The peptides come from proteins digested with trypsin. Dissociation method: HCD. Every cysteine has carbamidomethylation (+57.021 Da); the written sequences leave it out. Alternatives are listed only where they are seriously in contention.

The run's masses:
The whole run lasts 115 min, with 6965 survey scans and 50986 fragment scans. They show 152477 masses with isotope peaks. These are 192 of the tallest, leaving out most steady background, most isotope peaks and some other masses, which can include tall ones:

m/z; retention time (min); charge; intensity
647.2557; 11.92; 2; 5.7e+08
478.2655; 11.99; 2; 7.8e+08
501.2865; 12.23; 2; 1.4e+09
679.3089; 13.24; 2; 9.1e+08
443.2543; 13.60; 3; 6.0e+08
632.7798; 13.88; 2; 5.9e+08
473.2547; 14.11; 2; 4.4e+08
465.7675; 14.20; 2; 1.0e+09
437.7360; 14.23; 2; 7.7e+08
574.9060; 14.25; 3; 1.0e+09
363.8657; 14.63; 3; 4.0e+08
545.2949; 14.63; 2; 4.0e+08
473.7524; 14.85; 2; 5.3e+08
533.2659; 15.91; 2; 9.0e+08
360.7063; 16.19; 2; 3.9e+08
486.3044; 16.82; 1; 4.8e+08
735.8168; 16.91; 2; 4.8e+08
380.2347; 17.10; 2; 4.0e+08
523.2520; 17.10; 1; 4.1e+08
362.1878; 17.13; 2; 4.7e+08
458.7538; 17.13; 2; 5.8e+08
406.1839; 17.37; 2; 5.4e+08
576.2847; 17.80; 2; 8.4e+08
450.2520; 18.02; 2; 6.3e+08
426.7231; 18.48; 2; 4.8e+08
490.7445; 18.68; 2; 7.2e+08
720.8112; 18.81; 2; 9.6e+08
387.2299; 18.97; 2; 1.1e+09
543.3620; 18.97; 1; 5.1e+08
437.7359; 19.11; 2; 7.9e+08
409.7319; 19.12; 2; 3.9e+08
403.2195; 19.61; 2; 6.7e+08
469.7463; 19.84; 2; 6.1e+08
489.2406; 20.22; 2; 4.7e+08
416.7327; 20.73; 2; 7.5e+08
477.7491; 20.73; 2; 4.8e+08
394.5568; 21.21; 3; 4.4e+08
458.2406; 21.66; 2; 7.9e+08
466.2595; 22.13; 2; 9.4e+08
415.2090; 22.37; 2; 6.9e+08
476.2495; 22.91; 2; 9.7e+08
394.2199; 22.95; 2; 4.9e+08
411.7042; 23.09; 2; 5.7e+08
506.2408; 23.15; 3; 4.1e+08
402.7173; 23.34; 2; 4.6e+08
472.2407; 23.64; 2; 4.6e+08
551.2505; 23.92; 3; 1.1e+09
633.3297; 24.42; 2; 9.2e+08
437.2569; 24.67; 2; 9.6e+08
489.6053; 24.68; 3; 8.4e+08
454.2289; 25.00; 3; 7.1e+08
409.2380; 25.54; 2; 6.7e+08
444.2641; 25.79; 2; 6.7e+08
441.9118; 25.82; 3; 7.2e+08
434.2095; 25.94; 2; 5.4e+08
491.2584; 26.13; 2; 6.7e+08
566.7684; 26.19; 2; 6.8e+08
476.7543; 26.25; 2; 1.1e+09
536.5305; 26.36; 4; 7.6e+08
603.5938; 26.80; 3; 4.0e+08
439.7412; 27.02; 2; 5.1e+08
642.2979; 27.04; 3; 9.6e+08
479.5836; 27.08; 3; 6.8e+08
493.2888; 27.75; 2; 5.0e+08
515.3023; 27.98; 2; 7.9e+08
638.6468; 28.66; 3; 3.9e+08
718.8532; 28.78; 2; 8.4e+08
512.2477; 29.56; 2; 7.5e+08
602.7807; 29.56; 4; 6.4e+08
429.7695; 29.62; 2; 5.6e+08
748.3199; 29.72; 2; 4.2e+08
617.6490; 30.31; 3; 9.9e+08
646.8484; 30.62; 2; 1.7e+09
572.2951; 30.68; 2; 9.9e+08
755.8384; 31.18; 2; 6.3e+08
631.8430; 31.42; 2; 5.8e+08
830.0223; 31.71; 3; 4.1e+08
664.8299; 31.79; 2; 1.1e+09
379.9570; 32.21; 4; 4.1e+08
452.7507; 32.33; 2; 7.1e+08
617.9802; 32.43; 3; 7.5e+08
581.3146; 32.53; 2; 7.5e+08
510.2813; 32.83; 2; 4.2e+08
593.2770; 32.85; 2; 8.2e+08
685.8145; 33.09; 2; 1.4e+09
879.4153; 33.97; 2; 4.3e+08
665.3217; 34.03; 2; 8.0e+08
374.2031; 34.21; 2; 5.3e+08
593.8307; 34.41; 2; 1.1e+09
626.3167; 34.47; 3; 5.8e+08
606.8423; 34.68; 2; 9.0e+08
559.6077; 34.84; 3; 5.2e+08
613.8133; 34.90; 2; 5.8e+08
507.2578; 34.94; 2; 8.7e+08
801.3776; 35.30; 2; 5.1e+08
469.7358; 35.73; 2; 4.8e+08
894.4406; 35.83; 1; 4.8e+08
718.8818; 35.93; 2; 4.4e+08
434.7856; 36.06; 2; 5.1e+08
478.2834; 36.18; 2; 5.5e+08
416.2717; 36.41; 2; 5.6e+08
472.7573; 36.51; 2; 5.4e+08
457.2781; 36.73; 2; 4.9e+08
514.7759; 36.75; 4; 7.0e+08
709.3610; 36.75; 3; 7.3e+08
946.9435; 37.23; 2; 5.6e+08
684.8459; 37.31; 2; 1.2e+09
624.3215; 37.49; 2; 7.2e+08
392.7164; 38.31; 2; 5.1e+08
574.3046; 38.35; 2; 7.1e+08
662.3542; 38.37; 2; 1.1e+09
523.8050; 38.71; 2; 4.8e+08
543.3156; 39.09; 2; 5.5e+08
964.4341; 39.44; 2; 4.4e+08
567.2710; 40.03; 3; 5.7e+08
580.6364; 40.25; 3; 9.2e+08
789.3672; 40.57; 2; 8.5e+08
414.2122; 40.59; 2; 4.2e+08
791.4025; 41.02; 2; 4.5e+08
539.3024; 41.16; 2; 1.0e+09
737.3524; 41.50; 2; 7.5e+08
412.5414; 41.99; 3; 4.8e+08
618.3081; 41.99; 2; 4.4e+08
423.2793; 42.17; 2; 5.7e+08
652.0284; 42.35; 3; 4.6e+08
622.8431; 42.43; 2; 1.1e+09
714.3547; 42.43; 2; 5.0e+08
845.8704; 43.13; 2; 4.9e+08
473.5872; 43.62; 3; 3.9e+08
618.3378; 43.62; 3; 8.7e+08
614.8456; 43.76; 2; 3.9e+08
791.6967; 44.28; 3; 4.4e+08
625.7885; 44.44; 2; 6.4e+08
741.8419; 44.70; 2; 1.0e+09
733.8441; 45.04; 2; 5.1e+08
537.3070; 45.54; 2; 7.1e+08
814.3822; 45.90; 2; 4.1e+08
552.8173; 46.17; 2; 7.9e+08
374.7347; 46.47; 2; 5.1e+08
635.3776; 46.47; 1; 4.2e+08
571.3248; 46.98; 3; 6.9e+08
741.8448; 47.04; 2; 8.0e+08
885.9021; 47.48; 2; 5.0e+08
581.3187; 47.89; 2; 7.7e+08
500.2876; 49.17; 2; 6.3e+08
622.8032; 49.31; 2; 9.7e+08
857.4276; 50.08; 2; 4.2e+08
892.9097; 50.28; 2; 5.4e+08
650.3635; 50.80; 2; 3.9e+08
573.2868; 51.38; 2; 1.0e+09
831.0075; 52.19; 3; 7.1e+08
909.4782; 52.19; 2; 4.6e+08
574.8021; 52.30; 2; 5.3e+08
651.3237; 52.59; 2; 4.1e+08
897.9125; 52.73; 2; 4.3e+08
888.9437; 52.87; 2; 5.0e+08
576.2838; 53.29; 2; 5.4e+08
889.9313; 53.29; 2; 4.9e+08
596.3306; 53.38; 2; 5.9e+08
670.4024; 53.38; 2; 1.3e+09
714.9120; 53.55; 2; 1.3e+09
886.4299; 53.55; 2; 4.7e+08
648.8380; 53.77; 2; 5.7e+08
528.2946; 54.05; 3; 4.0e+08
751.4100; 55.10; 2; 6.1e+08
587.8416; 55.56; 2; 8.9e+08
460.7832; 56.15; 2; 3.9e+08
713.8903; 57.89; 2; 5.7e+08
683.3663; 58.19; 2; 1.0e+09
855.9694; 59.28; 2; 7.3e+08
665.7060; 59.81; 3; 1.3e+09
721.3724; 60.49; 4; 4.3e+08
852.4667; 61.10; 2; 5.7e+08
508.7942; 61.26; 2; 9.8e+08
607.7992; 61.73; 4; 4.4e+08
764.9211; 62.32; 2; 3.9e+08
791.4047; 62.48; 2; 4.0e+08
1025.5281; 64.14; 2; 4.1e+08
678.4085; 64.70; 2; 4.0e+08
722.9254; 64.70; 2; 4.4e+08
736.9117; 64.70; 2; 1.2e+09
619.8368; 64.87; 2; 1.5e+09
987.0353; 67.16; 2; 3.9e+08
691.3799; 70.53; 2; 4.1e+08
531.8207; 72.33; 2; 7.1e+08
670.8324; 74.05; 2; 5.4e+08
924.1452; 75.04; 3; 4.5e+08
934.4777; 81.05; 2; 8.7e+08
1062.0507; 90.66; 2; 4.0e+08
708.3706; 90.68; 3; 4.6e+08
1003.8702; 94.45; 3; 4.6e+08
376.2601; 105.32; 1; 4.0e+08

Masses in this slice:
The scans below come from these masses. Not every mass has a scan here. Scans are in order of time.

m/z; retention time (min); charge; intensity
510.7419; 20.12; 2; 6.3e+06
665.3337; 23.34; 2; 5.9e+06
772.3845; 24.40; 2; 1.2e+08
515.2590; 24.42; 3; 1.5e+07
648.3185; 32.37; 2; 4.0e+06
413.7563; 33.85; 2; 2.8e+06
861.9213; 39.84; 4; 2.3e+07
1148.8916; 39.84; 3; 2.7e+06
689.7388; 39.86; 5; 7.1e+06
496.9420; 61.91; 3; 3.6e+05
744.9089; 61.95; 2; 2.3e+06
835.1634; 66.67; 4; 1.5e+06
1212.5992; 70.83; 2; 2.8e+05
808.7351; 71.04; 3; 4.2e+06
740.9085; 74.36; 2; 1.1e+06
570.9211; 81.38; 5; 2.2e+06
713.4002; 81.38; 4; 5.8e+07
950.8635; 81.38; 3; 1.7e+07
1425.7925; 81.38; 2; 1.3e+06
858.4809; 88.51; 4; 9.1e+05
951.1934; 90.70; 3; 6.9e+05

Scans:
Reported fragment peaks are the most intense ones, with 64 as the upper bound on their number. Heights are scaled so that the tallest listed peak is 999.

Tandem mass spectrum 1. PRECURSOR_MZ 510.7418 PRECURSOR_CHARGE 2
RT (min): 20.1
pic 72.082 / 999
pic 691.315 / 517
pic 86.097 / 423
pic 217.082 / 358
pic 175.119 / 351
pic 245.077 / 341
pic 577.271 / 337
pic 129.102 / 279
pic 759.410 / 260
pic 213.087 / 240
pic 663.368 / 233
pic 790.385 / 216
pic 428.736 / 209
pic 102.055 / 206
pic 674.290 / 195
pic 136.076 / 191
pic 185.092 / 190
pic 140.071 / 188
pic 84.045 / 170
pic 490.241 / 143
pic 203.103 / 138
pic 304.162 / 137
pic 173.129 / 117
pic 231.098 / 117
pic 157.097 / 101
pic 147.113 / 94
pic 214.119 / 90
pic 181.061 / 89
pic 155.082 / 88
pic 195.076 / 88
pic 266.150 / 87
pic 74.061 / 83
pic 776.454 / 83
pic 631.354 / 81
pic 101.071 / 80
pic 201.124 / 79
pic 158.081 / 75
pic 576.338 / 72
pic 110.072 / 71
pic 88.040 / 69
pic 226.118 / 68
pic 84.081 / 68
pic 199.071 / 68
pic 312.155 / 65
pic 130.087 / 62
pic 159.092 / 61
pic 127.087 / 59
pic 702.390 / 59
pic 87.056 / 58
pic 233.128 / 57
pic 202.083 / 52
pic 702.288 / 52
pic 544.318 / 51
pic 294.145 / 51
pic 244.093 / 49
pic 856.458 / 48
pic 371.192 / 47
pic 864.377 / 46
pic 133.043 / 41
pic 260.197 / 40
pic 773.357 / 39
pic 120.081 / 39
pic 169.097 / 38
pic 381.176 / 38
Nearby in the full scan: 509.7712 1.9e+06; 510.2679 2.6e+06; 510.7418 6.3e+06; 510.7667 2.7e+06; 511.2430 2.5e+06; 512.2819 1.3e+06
Fragment ions: [(175.119, "y1"), (304.162, "y2"), (490.241, "y3"), (577.271, "y4"), (691.315, "y5"), (790.385, "y6"), (231.098, "b2"), (674.290, "y5-NH3"), (773.357, "y6-NH3"), (213.087, "b2-H2O"), (312.155, "b3-H2O"), (102.055, "a1"), (203.103, "a2"), (173.129, "int TV-CO"), (201.124, "int TV"), (202.083, "int NS"), (214.119, "int VN"), (72.082, "V immonium"), (74.061, "T immonium"), (84.045, "E-H2O immonium"), (87.056, "N immonium"), (159.092, "W immonium")]
Call: ETVNSWER - 99%
Likely also present: YPGASGVNVR [z=2] - y5 544.318, y6 631.354, y7 702.390, y8 759.410, y9 856.458

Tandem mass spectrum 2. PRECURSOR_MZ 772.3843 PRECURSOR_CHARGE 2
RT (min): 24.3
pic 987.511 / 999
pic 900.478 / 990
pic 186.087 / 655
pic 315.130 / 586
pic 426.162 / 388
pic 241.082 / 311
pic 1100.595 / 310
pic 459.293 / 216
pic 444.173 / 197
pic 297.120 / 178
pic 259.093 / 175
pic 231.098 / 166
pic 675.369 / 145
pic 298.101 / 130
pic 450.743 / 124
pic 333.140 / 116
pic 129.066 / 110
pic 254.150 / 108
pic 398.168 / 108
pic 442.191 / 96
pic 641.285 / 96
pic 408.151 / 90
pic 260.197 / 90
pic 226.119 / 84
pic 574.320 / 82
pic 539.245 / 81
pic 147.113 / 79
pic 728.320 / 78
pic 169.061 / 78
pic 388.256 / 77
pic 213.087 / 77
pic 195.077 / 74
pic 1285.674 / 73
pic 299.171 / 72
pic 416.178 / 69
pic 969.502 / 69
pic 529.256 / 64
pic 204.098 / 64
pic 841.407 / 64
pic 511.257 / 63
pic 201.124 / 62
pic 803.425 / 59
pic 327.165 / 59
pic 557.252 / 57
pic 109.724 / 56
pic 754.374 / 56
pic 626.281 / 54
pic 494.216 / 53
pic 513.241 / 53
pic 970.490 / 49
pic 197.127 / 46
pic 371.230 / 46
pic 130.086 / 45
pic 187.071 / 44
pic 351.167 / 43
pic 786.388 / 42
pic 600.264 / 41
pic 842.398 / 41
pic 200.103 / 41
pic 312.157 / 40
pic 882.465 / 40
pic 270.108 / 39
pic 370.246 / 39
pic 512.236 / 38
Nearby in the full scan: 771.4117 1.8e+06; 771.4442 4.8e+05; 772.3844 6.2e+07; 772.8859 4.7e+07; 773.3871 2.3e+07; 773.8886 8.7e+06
Fragment ions: [(147.113, "y1"), (260.197, "y2"), (388.256, "y3"), (459.293, "y4"), (574.320, "y5"), (675.369, "y6"), (803.425, "y7"), (900.478, "y8"), (450.743, "y8²⁺"), (987.511, "y9"), (1100.595, "y10"), (1285.674, "y12"), (259.093, "b2"), (444.173, "b4"), (557.252, "b5"), (130.086, "y1-NH3"), (370.246, "y3-H2O"), (371.230, "y3-NH3"), (882.465, "y8-H2O"), (969.502, "y9-H2O"), (970.490, "y9-NH3"), (241.082, "b2-H2O"), (298.101, "b3-H2O"), (426.162, "b4-H2O"), (539.245, "b5-H2O"), (626.281, "b6-H2O"), (231.098, "a2"), (416.178, "a4"), (169.061, "int EG-H2O"), (186.087, "int GQ"), (187.071, "int EG"), (200.103, "int AQ"), (201.124, "int IS"), (226.119, "int PQ"), (297.120, "int EGQ-H2O"), (299.171, "int GQI"), (315.130, "int EGQ"), (327.165, "int PQT"), (442.191, "int PQTD"), (641.285, "int PQTDAQ")]
Call: EEGQISPQTDAQLK - 99%

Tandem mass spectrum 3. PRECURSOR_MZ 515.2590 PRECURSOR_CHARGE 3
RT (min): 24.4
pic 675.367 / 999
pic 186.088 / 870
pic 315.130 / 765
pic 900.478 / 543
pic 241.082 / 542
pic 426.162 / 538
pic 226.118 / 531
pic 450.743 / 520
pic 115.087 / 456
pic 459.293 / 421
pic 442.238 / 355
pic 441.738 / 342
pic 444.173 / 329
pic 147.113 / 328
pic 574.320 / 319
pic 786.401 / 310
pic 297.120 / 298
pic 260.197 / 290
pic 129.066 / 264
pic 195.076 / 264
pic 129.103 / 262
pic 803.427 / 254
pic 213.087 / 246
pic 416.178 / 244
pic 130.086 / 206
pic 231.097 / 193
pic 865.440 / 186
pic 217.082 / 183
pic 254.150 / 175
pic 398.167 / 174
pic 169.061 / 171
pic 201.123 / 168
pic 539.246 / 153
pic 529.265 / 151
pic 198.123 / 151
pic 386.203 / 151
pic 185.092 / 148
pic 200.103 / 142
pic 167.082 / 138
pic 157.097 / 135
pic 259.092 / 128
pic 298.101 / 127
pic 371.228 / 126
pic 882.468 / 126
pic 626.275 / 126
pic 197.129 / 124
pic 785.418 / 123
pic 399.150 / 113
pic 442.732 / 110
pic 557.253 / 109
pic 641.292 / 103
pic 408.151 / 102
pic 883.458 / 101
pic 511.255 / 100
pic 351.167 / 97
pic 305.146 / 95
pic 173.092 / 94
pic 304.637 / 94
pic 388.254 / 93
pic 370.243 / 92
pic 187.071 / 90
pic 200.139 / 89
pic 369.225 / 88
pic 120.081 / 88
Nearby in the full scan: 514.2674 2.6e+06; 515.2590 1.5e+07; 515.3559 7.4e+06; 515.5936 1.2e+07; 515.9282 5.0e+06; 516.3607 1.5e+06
The same neutral mass as scan 2, at another charge and at about the same time. The peaks in common include that scan's y2, y3, y4, y5, y6, y7, y8 and y8²⁺.
Fragment ions: [(147.113, "y1"), (260.197, "y2"), (388.254, "y3"), (459.293, "y4"), (574.320, "y5"), (675.367, "y6"), (803.427, "y7"), (900.478, "y8"), (450.743, "y8²⁺"), (259.092, "b2"), (444.173, "b4"), (557.253, "b5"), (129.103, "y1-H2O"), (130.086, "y1-NH3"), (370.243, "y3-H2O"), (371.228, "y3-NH3"), (785.418, "y7-H2O"), (786.401, "y7-NH3"), (882.468, "y8-H2O"), (883.458, "y8-NH3"), (441.738, "y8-H2O²⁺"), (241.082, "b2-H2O"), (298.101, "b3-H2O"), (426.162, "b4-H2O"), (539.246, "b5-H2O"), (626.275, "b6-H2O"), (231.097, "a2"), (416.178, "a4"), (529.265, "a5"), (157.097, "int SP-CO"), (167.082, "int SP-H2O"), (169.061, "int EG-H2O"), (185.092, "int SP"), (186.088, "int GQ"), (187.071, "int EG"), (198.123, "int PQ-CO"), (200.103, "int AQ"), (201.123, "int IS"), (217.082, "int TD"), (226.118, "int PQ"), (297.120, "int EGQ-H2O"), (315.130, "int EGQ"), (386.203, "int GQIS"), (641.292, "int PQTDAQ"), (442.238, "y8-H2O²⁺ iso1")]
Call: EEGQISPQTDAQLK - 99%

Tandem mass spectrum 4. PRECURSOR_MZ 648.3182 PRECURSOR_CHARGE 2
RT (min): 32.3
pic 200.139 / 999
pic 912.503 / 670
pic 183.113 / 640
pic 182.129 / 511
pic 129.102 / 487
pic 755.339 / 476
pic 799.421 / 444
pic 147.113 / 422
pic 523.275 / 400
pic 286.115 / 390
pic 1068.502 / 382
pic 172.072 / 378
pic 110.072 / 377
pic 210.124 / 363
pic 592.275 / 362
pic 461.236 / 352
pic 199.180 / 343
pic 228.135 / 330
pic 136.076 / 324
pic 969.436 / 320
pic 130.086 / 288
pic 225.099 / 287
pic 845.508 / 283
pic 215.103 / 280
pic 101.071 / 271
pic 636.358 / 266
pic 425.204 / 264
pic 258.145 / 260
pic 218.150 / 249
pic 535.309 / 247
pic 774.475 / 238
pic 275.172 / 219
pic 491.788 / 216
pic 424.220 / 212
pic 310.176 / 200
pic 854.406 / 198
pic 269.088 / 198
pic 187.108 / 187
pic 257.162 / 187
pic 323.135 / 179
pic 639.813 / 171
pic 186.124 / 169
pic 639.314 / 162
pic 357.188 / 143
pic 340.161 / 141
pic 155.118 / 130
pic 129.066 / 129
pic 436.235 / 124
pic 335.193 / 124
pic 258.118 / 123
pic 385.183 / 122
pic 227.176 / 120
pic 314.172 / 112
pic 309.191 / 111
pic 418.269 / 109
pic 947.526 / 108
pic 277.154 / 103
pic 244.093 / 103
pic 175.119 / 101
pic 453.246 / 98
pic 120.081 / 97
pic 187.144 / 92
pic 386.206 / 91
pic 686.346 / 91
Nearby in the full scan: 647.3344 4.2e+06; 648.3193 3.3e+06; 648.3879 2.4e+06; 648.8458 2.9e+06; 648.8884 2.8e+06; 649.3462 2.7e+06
Fragment ions: [(147.113, "y1"), (275.172, "y2"), (461.236, "y4"), (592.275, "y5"), (755.339, "y6"), (854.406, "y7"), (969.436, "y8"), (1068.502, "y9"), (228.135, "b2"), (129.102, "y1-H2O"), (130.086, "y1-NH3"), (257.162, "y2-H2O"), (258.145, "y2-NH3"), (386.206, "y3-H2O"), (210.124, "b2-H2O"), (309.191, "b3-H2O"), (310.176, "b3-NH3"), (424.220, "b4-H2O"), (425.204, "b4-NH3"), (686.346, "b6-H2O"), (101.071, "a1"), (200.139, "a2"), (639.314, "precursor-H2O²⁺"), (187.108, "int VD-CO"), (215.103, "int VD"), (314.172, "int VVD"), (136.076, "Y immonium"), (639.813, "precursor-H2O²⁺ iso1")]
Call: QVVDVYMGEQK - 99%
Likely also present: GNNVLYISTSTK [z=2] - b2 172.072, b3 286.115, y3 335.193, b4 385.183, y5 523.275, y6 636.358, y7 799.421, y8 912.503

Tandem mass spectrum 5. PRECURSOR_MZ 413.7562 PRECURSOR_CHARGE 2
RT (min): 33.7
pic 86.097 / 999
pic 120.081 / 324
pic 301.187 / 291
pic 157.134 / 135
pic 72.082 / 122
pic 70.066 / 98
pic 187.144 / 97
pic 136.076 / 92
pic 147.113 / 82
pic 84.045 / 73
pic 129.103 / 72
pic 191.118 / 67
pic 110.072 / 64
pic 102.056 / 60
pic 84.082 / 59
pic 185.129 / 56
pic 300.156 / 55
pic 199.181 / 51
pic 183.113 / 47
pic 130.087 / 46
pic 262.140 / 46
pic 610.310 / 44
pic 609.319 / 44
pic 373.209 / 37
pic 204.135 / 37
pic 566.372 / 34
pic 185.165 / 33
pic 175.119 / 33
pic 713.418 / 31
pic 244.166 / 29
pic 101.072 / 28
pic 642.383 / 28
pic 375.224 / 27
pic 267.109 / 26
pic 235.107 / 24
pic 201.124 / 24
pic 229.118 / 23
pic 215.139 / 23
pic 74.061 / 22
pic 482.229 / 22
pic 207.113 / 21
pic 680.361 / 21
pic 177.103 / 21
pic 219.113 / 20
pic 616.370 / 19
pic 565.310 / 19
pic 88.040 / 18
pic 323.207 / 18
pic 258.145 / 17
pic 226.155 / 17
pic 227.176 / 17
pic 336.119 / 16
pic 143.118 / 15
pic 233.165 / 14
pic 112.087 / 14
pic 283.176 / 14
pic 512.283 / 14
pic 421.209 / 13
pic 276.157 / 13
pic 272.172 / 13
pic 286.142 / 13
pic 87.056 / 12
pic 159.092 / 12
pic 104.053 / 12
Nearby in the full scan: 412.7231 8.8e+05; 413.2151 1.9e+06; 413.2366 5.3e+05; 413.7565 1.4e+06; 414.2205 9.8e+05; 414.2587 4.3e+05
Fragment ions: [(147.113, "y1"), (204.135, "y2"), (301.187, "y3"), (642.383, "y6"), (713.418, "y7"), (185.129, "b2"), (300.156, "b3"), (129.103, "y1-H2O"), (130.087, "y1-NH3"), (283.176, "y3-H2O"), (157.134, "a2"), (199.181, "int LL-CO"), (201.124, "int DL-CO"), (227.176, "int LL"), (229.118, "int DL"), (70.066, "P immonium"), (84.082, "K-NH3 immonium"), (86.097, "L/I immonium"), (88.040, "D immonium")]
Call: LADLLPGK - 99%

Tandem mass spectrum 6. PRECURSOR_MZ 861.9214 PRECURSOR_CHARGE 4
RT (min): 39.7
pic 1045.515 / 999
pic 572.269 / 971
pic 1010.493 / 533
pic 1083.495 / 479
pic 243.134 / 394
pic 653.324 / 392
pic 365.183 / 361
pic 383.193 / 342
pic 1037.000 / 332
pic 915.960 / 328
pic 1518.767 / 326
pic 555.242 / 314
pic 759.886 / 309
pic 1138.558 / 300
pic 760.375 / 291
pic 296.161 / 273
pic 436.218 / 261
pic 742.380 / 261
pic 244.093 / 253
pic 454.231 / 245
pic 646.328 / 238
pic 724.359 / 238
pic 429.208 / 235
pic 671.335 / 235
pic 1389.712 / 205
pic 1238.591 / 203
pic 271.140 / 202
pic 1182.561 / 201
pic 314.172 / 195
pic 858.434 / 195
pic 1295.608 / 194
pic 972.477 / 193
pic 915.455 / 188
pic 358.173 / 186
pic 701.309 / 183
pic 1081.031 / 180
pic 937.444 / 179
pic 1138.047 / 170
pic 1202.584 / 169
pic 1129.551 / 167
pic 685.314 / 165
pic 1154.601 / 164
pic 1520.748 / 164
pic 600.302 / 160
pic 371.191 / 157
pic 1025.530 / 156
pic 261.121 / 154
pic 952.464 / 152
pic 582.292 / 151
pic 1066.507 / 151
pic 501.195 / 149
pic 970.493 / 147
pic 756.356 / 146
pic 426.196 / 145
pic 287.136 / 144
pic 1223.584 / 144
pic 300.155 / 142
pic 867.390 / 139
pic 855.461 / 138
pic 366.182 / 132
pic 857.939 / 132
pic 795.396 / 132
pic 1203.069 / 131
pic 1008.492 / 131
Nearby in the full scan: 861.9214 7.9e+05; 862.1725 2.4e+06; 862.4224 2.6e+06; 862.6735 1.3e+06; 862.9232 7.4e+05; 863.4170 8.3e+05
Fragment ions: [(261.121, "y2"), (572.269, "y5"), (701.309, "y6"), (937.444, "y8"), (1045.515, "y19²⁺"), (1081.031, "y20²⁺"), (1138.047, "y21²⁺"), (1202.584, "y22²⁺"), (1295.608, "y24²⁺"), (243.134, "b2"), (314.172, "b3"), (600.302, "b6"), (671.335, "b7"), (742.380, "b8"), (855.461, "b9"), (970.493, "b10"), (915.455, "b27³⁺"), (244.093, "y2-NH3"), (555.242, "y5-NH3"), (1037.000, "y19-NH3²⁺"), (1129.551, "y21-NH3²⁺"), (296.161, "b3-H2O"), (383.193, "b4-H2O"), (454.231, "b5-H2O"), (582.292, "b6-H2O"), (653.324, "b7-H2O"), (724.359, "b8-H2O"), (952.464, "b10-H2O"), (271.140, "int AQA"), (287.136, "int SAQ"), (300.155, "int ALD"), (358.173, "int ASAQ"), (371.191, "int AALD"), (1138.558, "y21²⁺ iso1")]
Call: ELASAQAALDAENAPVVNAHHAQAQHVEPVDNQ - 90%

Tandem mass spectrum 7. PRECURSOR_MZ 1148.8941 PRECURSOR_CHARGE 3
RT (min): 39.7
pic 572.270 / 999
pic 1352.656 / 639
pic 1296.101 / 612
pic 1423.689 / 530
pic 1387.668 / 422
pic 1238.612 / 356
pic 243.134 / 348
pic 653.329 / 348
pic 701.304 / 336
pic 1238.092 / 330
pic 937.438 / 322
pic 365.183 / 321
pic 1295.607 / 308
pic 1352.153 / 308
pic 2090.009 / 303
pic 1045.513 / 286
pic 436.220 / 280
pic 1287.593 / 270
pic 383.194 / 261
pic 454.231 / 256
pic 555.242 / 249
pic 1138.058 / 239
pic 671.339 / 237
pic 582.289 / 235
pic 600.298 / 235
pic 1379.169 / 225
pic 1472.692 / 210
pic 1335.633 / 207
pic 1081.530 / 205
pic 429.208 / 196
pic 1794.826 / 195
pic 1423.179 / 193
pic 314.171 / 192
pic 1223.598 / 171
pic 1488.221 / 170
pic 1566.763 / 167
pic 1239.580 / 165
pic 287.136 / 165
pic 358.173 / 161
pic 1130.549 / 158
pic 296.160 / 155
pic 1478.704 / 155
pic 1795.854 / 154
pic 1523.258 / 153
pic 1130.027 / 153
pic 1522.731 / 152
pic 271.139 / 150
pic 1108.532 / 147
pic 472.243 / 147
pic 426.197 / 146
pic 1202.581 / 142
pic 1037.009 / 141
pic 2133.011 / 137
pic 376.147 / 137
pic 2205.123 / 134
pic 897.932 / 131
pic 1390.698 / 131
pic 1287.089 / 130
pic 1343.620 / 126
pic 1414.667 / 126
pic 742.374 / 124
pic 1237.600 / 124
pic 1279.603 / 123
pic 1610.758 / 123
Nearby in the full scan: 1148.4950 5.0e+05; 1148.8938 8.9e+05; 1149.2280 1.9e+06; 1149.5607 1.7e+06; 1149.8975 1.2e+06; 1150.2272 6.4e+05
The same neutral mass as scan 6, in a different charge state and at about the same time. Shared peaks include that scan's b8, y5, y6, y8, y19²⁺, y21²⁺, y22²⁺ and y24²⁺.
Fragment ions: [(376.147, "y3"), (572.270, "y5"), (701.304, "y6"), (937.438, "y8"), (1335.633, "y12"), (1472.692, "y13"), (1794.826, "y16"), (2090.009, "y19"), (1045.513, "y19²⁺"), (1138.058, "y21²⁺"), (1202.581, "y22²⁺"), (1238.092, "y23²⁺"), (1295.607, "y24²⁺"), (1352.153, "y25²⁺"), (1387.668, "y26²⁺"), (1423.179, "y27²⁺"), (1522.731, "y29²⁺"), (243.134, "b2"), (314.171, "b3"), (472.243, "b5"), (600.298, "b6"), (671.339, "b7"), (742.374, "b8"), (555.242, "y5-NH3"), (1037.009, "y19-NH3²⁺"), (1287.089, "y24-NH3²⁺"), (1343.620, "y25-NH3²⁺"), (1379.169, "y26-NH3²⁺"), (1414.667, "y27-NH3²⁺"), (1478.704, "y28-NH3²⁺"), (296.160, "b3-H2O"), (383.194, "b4-H2O"), (454.231, "b5-H2O"), (582.289, "b6-H2O"), (653.329, "b7-H2O"), (271.139, "int AQA"), (287.136, "int SAQ"), (358.173, "int ASAQ"), (426.197, "int PVDN"), (1287.593, "y24-NH3²⁺ iso1"), (1296.101, "y24²⁺ iso1"), (1352.656, "y25²⁺ iso1"), (1423.689, "y27²⁺ iso1")]
Call: ELASAQAALDAENAPVVNAHHAQAQHVEPVDNQ - 99%

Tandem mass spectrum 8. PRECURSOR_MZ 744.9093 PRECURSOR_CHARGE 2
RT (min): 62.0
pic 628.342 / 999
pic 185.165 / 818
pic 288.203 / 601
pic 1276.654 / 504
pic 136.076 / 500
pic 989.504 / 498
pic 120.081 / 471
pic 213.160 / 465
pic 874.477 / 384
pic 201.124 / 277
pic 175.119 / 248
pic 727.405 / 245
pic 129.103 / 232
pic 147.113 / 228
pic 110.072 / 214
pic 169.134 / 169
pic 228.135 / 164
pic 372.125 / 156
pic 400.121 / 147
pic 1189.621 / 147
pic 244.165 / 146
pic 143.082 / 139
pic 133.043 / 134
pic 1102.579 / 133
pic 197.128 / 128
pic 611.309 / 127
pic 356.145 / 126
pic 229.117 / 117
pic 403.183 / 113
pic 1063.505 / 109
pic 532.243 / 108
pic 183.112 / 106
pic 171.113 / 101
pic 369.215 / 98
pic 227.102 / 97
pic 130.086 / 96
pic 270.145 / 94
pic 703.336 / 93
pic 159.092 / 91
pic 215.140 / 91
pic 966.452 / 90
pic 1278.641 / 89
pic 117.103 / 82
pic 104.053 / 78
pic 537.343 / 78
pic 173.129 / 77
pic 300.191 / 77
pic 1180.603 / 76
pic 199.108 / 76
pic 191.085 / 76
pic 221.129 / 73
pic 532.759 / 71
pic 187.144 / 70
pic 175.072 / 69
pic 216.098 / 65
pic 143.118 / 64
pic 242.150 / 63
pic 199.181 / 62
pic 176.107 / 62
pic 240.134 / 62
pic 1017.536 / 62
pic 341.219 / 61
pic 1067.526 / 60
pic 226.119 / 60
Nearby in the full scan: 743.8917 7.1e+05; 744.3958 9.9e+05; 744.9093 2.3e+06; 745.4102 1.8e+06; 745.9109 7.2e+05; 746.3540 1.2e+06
Fragment ions: [(175.119, "y1"), (288.203, "y2"), (628.342, "y5"), (727.405, "y6"), (874.477, "y7"), (989.504, "y8"), (1102.579, "y9"), (1189.621, "y10"), (1276.654, "y11"), (213.160, "b2"), (300.191, "b3"), (611.309, "y5-NH3"), (369.215, "b4-H2O"), (185.165, "a2"), (169.134, "int VP-CO"), (173.129, "int IS-CO"), (175.072, "int SS"), (183.112, "int IS-H2O"), (197.128, "int VP"), (201.124, "int IS"), (226.119, "int PQ"), (229.117, "int LD"), (403.183, "int SSLD"), (120.081, "F immonium")]
Call: VISSLDFVPQDLR - 99%

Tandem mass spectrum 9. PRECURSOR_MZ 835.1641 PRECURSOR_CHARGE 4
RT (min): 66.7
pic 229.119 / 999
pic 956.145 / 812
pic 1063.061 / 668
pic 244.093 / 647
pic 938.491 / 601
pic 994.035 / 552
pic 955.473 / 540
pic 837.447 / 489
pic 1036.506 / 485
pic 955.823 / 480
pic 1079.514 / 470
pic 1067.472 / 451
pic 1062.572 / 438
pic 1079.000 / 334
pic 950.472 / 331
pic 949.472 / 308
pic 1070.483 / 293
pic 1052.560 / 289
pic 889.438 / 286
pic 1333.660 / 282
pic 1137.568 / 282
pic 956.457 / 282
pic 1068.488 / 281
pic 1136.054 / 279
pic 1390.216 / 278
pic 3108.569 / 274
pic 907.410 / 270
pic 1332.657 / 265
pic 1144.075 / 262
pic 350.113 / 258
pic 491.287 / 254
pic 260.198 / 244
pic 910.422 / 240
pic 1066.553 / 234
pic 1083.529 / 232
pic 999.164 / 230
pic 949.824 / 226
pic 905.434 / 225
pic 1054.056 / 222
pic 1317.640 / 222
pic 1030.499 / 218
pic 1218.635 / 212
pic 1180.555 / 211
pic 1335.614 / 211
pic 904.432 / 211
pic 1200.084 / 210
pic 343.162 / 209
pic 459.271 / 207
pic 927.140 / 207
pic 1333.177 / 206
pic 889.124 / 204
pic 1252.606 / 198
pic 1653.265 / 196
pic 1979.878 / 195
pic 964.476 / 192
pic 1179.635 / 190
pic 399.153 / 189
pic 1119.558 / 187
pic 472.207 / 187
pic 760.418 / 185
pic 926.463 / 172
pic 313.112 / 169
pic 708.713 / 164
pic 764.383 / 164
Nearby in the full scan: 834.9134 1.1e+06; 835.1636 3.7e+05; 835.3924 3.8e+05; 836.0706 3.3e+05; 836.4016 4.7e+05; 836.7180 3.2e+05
Fragment ions: [(260.198, "y2"), (837.447, "y7"), (938.491, "y8"), (1066.553, "y9"), (1179.635, "y10"), (994.035, "y18²⁺"), (1062.572, "y19²⁺"), (708.713, "y19³⁺"), (1332.657, "y23²⁺"), (926.463, "y24³⁺"), (955.473, "y25³⁺"), (1036.506, "y27³⁺"), (1079.514, "y28³⁺"), (229.119, "b2"), (343.162, "b3"), (472.207, "b4"), (1079.000, "b19²⁺"), (1054.056, "y19-NH3²⁺"), (1070.483, "b19-NH3²⁺")]
Call: VENESLDDFYHGLRPPTADLQTSFQNTLK isolated at M+2 - 99%

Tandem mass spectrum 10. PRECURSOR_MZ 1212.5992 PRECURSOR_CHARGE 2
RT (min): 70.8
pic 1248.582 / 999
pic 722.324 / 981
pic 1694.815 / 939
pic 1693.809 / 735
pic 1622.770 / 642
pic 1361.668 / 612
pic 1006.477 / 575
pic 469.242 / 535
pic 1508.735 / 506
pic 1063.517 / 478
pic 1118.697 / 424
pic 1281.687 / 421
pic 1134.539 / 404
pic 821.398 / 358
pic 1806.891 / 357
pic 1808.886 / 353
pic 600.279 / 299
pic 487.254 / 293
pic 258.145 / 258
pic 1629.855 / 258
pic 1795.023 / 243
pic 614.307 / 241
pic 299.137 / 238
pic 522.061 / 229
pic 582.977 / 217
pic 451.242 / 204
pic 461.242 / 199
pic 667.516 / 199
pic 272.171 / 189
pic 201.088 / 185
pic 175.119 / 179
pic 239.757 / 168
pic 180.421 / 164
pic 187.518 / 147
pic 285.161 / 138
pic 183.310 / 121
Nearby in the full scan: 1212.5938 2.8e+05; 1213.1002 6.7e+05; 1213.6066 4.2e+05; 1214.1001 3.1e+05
Fragment ions: [(175.119, "y1"), (461.242, "y4"), (722.324, "y6"), (821.398, "y7"), (1006.477, "y9"), (1134.539, "y10"), (1248.582, "y11"), (1361.668, "y12"), (1508.735, "y13"), (1622.770, "y14"), (1693.809, "y15"), (1806.891, "y16"), (258.145, "b3"), (487.254, "b6"), (1063.517, "b11"), (469.242, "b6-H2O"), (600.279, "b7-H2O"), (1694.815, "y15 iso1")]
Call: SAVASAMLANFLNQGQVCTNATR - 99%

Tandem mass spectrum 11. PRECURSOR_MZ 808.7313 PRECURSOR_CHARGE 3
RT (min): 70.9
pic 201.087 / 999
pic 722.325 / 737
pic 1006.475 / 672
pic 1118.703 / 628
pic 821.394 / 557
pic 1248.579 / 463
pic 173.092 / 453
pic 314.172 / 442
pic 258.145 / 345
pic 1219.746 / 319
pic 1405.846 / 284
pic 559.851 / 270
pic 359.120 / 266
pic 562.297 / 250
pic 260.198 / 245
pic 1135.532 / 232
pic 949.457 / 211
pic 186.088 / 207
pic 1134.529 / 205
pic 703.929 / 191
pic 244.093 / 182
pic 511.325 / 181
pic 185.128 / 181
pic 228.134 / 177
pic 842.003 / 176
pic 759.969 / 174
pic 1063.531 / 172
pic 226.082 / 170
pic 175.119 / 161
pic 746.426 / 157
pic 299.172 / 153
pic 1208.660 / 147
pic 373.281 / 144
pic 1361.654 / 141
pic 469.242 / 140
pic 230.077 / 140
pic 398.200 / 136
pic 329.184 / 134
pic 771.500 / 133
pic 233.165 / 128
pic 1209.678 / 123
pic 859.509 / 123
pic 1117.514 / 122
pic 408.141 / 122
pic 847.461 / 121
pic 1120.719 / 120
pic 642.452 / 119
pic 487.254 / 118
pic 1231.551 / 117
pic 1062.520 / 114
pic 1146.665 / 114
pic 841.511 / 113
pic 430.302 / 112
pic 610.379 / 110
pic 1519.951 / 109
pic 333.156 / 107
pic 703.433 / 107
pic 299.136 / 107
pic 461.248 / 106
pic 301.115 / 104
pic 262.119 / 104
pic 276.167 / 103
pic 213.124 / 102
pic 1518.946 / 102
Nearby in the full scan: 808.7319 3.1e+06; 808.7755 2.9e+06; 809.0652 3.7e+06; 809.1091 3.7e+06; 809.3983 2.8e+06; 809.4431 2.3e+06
Same neutral mass as scan 10, in a different charge state and at about the same time. The peaks in common include that scan's y1, y4, y6, y7, y9, y10, y11 and y12.
Fragment ions: [(175.119, "y1"), (276.167, "y2"), (461.248, "y4"), (562.297, "y5"), (722.325, "y6"), (821.394, "y7"), (949.457, "y8"), (1006.475, "y9"), (1134.529, "y10"), (1248.579, "y11"), (1361.654, "y12"), (258.145, "b3"), (329.184, "b4"), (487.254, "b6"), (1063.531, "b11"), (1117.514, "y10-NH3"), (1231.551, "y11-NH3"), (398.200, "b5-H2O"), (469.242, "b6-H2O"), (299.172, "int LAN"), (333.156, "int ANF"), (1135.532, "y10 iso1")]
Call: SAVASAMLANFLNQGQVCTNATR - 99%
Likely also present: AELANDEYLSVTPHLEGLVILK [z=3] - b2 201.087, y2 260.198, b3 314.172, y3 373.281, y6 642.452, y7 771.500, y11 1219.746, y13 1405.846

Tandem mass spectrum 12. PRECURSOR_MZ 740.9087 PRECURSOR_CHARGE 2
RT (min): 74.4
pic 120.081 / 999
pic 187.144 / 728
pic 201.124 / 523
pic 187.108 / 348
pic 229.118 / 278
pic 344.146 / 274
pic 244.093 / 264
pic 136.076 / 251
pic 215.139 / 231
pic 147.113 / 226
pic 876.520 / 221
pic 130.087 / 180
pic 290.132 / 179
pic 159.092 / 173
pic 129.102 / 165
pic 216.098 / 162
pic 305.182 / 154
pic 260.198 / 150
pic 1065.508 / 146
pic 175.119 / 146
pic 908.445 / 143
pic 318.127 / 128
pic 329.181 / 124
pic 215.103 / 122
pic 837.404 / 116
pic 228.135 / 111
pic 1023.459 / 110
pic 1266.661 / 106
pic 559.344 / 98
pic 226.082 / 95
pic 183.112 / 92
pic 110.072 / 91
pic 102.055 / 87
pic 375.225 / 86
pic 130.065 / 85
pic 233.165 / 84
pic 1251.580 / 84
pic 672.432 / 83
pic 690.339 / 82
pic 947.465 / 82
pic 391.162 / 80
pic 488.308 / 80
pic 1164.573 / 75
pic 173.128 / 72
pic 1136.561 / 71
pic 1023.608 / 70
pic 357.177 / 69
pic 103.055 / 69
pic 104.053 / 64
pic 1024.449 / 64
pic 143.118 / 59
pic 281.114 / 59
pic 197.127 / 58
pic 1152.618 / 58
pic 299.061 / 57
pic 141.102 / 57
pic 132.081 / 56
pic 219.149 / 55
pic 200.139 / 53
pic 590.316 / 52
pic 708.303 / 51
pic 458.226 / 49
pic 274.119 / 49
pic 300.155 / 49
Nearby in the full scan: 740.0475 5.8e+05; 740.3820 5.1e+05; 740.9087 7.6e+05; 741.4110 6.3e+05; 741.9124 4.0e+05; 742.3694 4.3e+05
Fragment ions: [(147.113, "y1"), (260.198, "y2"), (375.225, "y3"), (488.308, "y4"), (559.344, "y5"), (672.432, "y6"), (876.520, "y8"), (1152.618, "y10"), (1266.661, "y11"), (215.139, "b2"), (329.181, "b3"), (458.226, "b4"), (129.102, "y1-H2O"), (130.087, "y1-NH3"), (197.127, "b2-H2O"), (187.144, "a2"), (300.155, "int ALD"), (357.177, "int LNE"), (391.162, "int NEF"), (102.055, "E immonium"), (120.081, "F immonium")]
Call: TLNEFGFIALDIK - 99%

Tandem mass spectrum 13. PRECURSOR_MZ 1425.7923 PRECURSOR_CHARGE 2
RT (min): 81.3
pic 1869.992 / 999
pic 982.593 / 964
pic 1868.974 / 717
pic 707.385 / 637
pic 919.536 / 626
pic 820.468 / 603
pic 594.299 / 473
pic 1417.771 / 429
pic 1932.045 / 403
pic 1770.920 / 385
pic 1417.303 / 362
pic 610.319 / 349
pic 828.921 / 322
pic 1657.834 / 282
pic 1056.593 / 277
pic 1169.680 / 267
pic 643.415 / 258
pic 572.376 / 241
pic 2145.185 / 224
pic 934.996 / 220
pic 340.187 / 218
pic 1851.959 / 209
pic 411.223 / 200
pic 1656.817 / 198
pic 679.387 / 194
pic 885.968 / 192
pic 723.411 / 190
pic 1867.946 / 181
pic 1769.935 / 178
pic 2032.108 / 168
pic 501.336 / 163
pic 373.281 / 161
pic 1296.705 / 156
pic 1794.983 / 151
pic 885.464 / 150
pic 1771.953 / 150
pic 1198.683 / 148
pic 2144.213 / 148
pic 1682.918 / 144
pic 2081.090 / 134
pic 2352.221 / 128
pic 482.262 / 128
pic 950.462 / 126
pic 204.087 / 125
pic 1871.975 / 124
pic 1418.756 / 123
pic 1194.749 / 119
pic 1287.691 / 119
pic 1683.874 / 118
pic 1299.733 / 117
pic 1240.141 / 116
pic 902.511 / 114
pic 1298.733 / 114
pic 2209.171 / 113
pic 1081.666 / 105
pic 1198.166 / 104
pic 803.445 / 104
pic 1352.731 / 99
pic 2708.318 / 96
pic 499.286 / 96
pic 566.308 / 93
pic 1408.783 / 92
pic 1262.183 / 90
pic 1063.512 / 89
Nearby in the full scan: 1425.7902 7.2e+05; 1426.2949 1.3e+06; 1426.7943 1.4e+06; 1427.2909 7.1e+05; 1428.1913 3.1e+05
Fragment ions: [(373.281, "y3"), (501.336, "y4"), (572.376, "y5"), (643.415, "y6"), (982.593, "y9"), (1081.666, "y10"), (1194.749, "y11"), (1794.983, "y16"), (1932.045, "y17"), (2144.213, "y19"), (594.299, "b5"), (707.385, "b6"), (820.468, "b7"), (919.536, "b8"), (1056.593, "b9"), (1169.680, "b10"), (1298.733, "b11"), (828.921, "b14²⁺"), (1769.935, "b15"), (885.464, "b15²⁺"), (1868.974, "b16"), (934.996, "b16²⁺"), (1352.731, "b24²⁺"), (803.445, "b7-NH3"), (902.511, "b8-NH3"), (1851.959, "b16-NH3"), (1287.691, "b23-NH3²⁺"), (566.308, "a5"), (679.387, "a6"), (340.187, "int PLE"), (411.223, "int PLEA"), (482.262, "int PLEAA"), (610.319, "int PLEAAQ"), (885.968, "b15²⁺ iso1"), (1299.733, "b11 iso1"), (1869.992, "b16 iso1")]
Call: NTIQHILVHIENEDIVPLEAAQLLK - 99%

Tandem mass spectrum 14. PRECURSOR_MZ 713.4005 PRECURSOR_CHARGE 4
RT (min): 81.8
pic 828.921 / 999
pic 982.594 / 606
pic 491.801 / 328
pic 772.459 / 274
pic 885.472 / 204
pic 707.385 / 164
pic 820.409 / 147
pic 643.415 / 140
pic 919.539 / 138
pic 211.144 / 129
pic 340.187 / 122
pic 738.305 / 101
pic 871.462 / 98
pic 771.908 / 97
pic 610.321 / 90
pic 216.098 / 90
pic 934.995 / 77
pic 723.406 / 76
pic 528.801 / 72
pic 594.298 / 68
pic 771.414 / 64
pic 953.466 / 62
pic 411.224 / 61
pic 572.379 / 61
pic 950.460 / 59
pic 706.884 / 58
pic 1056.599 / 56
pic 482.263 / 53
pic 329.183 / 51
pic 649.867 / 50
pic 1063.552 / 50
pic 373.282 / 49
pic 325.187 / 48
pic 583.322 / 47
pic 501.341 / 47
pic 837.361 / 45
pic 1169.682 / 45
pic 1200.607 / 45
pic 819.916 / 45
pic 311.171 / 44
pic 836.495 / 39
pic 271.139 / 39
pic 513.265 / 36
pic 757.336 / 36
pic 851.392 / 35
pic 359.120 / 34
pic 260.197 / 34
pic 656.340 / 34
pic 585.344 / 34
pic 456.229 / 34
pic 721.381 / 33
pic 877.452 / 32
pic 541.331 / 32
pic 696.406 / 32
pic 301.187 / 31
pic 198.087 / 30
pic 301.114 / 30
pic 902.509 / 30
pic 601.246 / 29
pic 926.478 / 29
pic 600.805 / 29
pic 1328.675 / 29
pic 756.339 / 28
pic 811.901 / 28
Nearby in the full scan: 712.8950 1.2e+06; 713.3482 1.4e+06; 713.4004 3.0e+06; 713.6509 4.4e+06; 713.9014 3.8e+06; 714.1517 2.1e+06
Same neutral mass as scan 13, at another charge and at about the same time. Recurring here: that scan's b14²⁺, b15²⁺, b16²⁺, y3, y4, y5, y6 and y9.
Fragment ions: [(260.197, "y2"), (373.282, "y3"), (501.341, "y4"), (572.379, "y5"), (643.415, "y6"), (772.459, "y7"), (982.594, "y9"), (491.801, "y9²⁺"), (541.331, "y10²⁺"), (216.098, "b2"), (329.183, "b3"), (594.298, "b5"), (707.385, "b6"), (919.539, "b8"), (1056.599, "b9"), (528.801, "b9²⁺"), (1169.682, "b10"), (585.344, "b10²⁺"), (649.867, "b11²⁺"), (706.884, "b12²⁺"), (771.414, "b13²⁺"), (828.921, "b14²⁺"), (885.472, "b15²⁺"), (934.995, "b16²⁺"), (198.087, "b2-H2O"), (311.171, "b3-H2O"), (902.509, "b8-NH3"), (819.916, "b14-H2O²⁺"), (820.409, "b14-NH3²⁺"), (926.478, "b16-NH3²⁺"), (301.187, "a3"), (211.144, "int PL"), (271.139, "int AAQ"), (340.187, "int PLE"), (359.120, "int NED"), (411.224, "int PLEA"), (482.263, "int PLEAA"), (610.321, "int PLEAAQ"), (771.908, "b13²⁺ iso1")]
Call: NTIQHILVHIENEDIVPLEAAQLLK - 99%

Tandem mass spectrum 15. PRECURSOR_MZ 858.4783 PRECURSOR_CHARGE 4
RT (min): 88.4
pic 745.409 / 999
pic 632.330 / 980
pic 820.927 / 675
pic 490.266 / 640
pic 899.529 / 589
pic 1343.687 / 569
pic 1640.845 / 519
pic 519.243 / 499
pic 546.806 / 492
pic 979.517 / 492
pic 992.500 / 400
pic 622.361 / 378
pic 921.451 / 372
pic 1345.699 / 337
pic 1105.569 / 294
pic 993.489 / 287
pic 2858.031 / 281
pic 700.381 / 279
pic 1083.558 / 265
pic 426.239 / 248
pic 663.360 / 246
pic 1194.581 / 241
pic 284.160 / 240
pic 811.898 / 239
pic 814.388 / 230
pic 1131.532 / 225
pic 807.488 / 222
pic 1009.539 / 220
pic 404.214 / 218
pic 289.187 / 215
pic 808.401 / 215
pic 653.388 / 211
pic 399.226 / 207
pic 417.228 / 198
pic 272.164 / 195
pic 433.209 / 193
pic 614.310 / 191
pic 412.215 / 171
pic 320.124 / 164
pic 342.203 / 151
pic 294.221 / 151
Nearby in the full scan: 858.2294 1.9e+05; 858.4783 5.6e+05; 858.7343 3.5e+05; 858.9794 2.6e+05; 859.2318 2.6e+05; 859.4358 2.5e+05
Fragment ions: [(289.187, "y3"), (404.214, "y4"), (519.243, "y5"), (632.330, "y6"), (745.409, "y7"), (1343.687, "y12"), (1640.845, "y15"), (820.927, "y15²⁺"), (272.164, "y3-NH3"), (614.310, "y6-H2O"), (1083.558, "y10-NH3"), (284.160, "int PVS"), (342.203, "int ILD"), (399.226, "int TPTV")]
Call: VLPVSPLQTQQILSALTPTVNENQLILDDAAK isolated at M+1 - 55%

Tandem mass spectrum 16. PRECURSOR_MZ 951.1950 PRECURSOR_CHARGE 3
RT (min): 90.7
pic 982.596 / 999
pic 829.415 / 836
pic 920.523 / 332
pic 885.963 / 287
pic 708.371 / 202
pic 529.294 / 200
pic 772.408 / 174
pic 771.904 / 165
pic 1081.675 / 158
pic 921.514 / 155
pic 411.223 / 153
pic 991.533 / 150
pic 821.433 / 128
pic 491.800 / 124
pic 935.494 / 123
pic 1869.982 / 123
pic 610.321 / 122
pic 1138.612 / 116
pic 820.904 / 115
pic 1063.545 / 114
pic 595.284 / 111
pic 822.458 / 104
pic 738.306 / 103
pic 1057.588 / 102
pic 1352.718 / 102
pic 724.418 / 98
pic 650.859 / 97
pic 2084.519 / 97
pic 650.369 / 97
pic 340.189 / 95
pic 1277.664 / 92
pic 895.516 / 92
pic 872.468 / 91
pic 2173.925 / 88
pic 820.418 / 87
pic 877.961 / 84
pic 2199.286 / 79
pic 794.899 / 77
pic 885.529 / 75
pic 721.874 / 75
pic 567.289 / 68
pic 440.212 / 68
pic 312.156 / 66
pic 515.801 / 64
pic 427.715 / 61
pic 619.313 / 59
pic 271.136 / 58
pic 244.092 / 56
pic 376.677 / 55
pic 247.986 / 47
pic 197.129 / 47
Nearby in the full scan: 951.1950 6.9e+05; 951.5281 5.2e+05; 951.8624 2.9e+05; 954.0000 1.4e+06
Relative to scan 14, this peptide measures about 0.99 Da heavier. Shared peaks include scan 14's y9 and y9²⁺. Moved by the same mass, divided by the ion's charge: that scan's b5 to 595.284, b6 to 708.371, b8 to 920.523, b9 to 1057.588, b9²⁺ to 529.294.
Fragment ions: [(982.596, "y9"), (491.800, "y9²⁺"), (1081.675, "y10"), (595.284, "b5"), (708.371, "b6"), (920.523, "b8"), (1057.588, "b9"), (529.294, "b9²⁺"), (650.369, "b11²⁺"), (771.904, "b13²⁺"), (829.415, "b14²⁺"), (885.963, "b15²⁺"), (1869.982, "b16"), (935.494, "b16²⁺"), (312.156, "b3-H2O"), (440.212, "b4-H2O"), (820.418, "b14-H2O²⁺"), (820.904, "b14-NH3²⁺"), (567.289, "a5"), (197.129, "int VP"), (244.092, "int EN"), (340.189, "int PLE"), (411.223, "int PLEA"), (610.321, "int PLEAAQ"), (772.408, "b13²⁺ iso1")]
Call: N[+0.9840]TIQHILVHIENEDIVPLEAAQLLK - 85%

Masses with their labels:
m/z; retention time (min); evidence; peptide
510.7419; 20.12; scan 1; ETVNSWER
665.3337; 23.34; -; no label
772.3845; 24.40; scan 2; EEGQISPQTDAQLK
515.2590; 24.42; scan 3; EEGQISPQTDAQLK
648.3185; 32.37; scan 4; QVVDVYMGEQK
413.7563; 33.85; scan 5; LADLLPGK
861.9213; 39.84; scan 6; ELASAQAALDAENAPVVNAHHAQAQHVEPVDNQ
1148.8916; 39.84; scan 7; ELASAQAALDAENAPVVNAHHAQAQHVEPVDNQ
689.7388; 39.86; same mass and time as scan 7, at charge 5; ELASAQAALDAENAPVVNAHHAQAQHVEPVDNQ
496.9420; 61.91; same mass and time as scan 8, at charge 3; VISSLDFVPQDLR
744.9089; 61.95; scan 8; VISSLDFVPQDLR
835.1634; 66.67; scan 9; VENESLDDFYHGLRPPTADLQTSFQNTLK isolated at M+2
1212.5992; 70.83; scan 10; SAVASAMLANFLNQGQVCTNATR
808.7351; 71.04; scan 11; SAVASAMLANFLNQGQVCTNATR
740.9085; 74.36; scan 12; TLNEFGFIALDIK
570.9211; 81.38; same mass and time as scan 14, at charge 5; NTIQHILVHIENEDIVPLEAAQLLK
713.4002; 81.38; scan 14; NTIQHILVHIENEDIVPLEAAQLLK
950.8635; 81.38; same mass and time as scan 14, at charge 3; NTIQHILVHIENEDIVPLEAAQLLK
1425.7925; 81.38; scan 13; NTIQHILVHIENEDIVPLEAAQLLK
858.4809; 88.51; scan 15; VLPVSPLQTQQILSALTPTVNENQLILDDAAK isolated at M+1 (uncertain)
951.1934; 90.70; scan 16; N[+0.9840]TIQHILVHIENEDIVPLEAAQLLK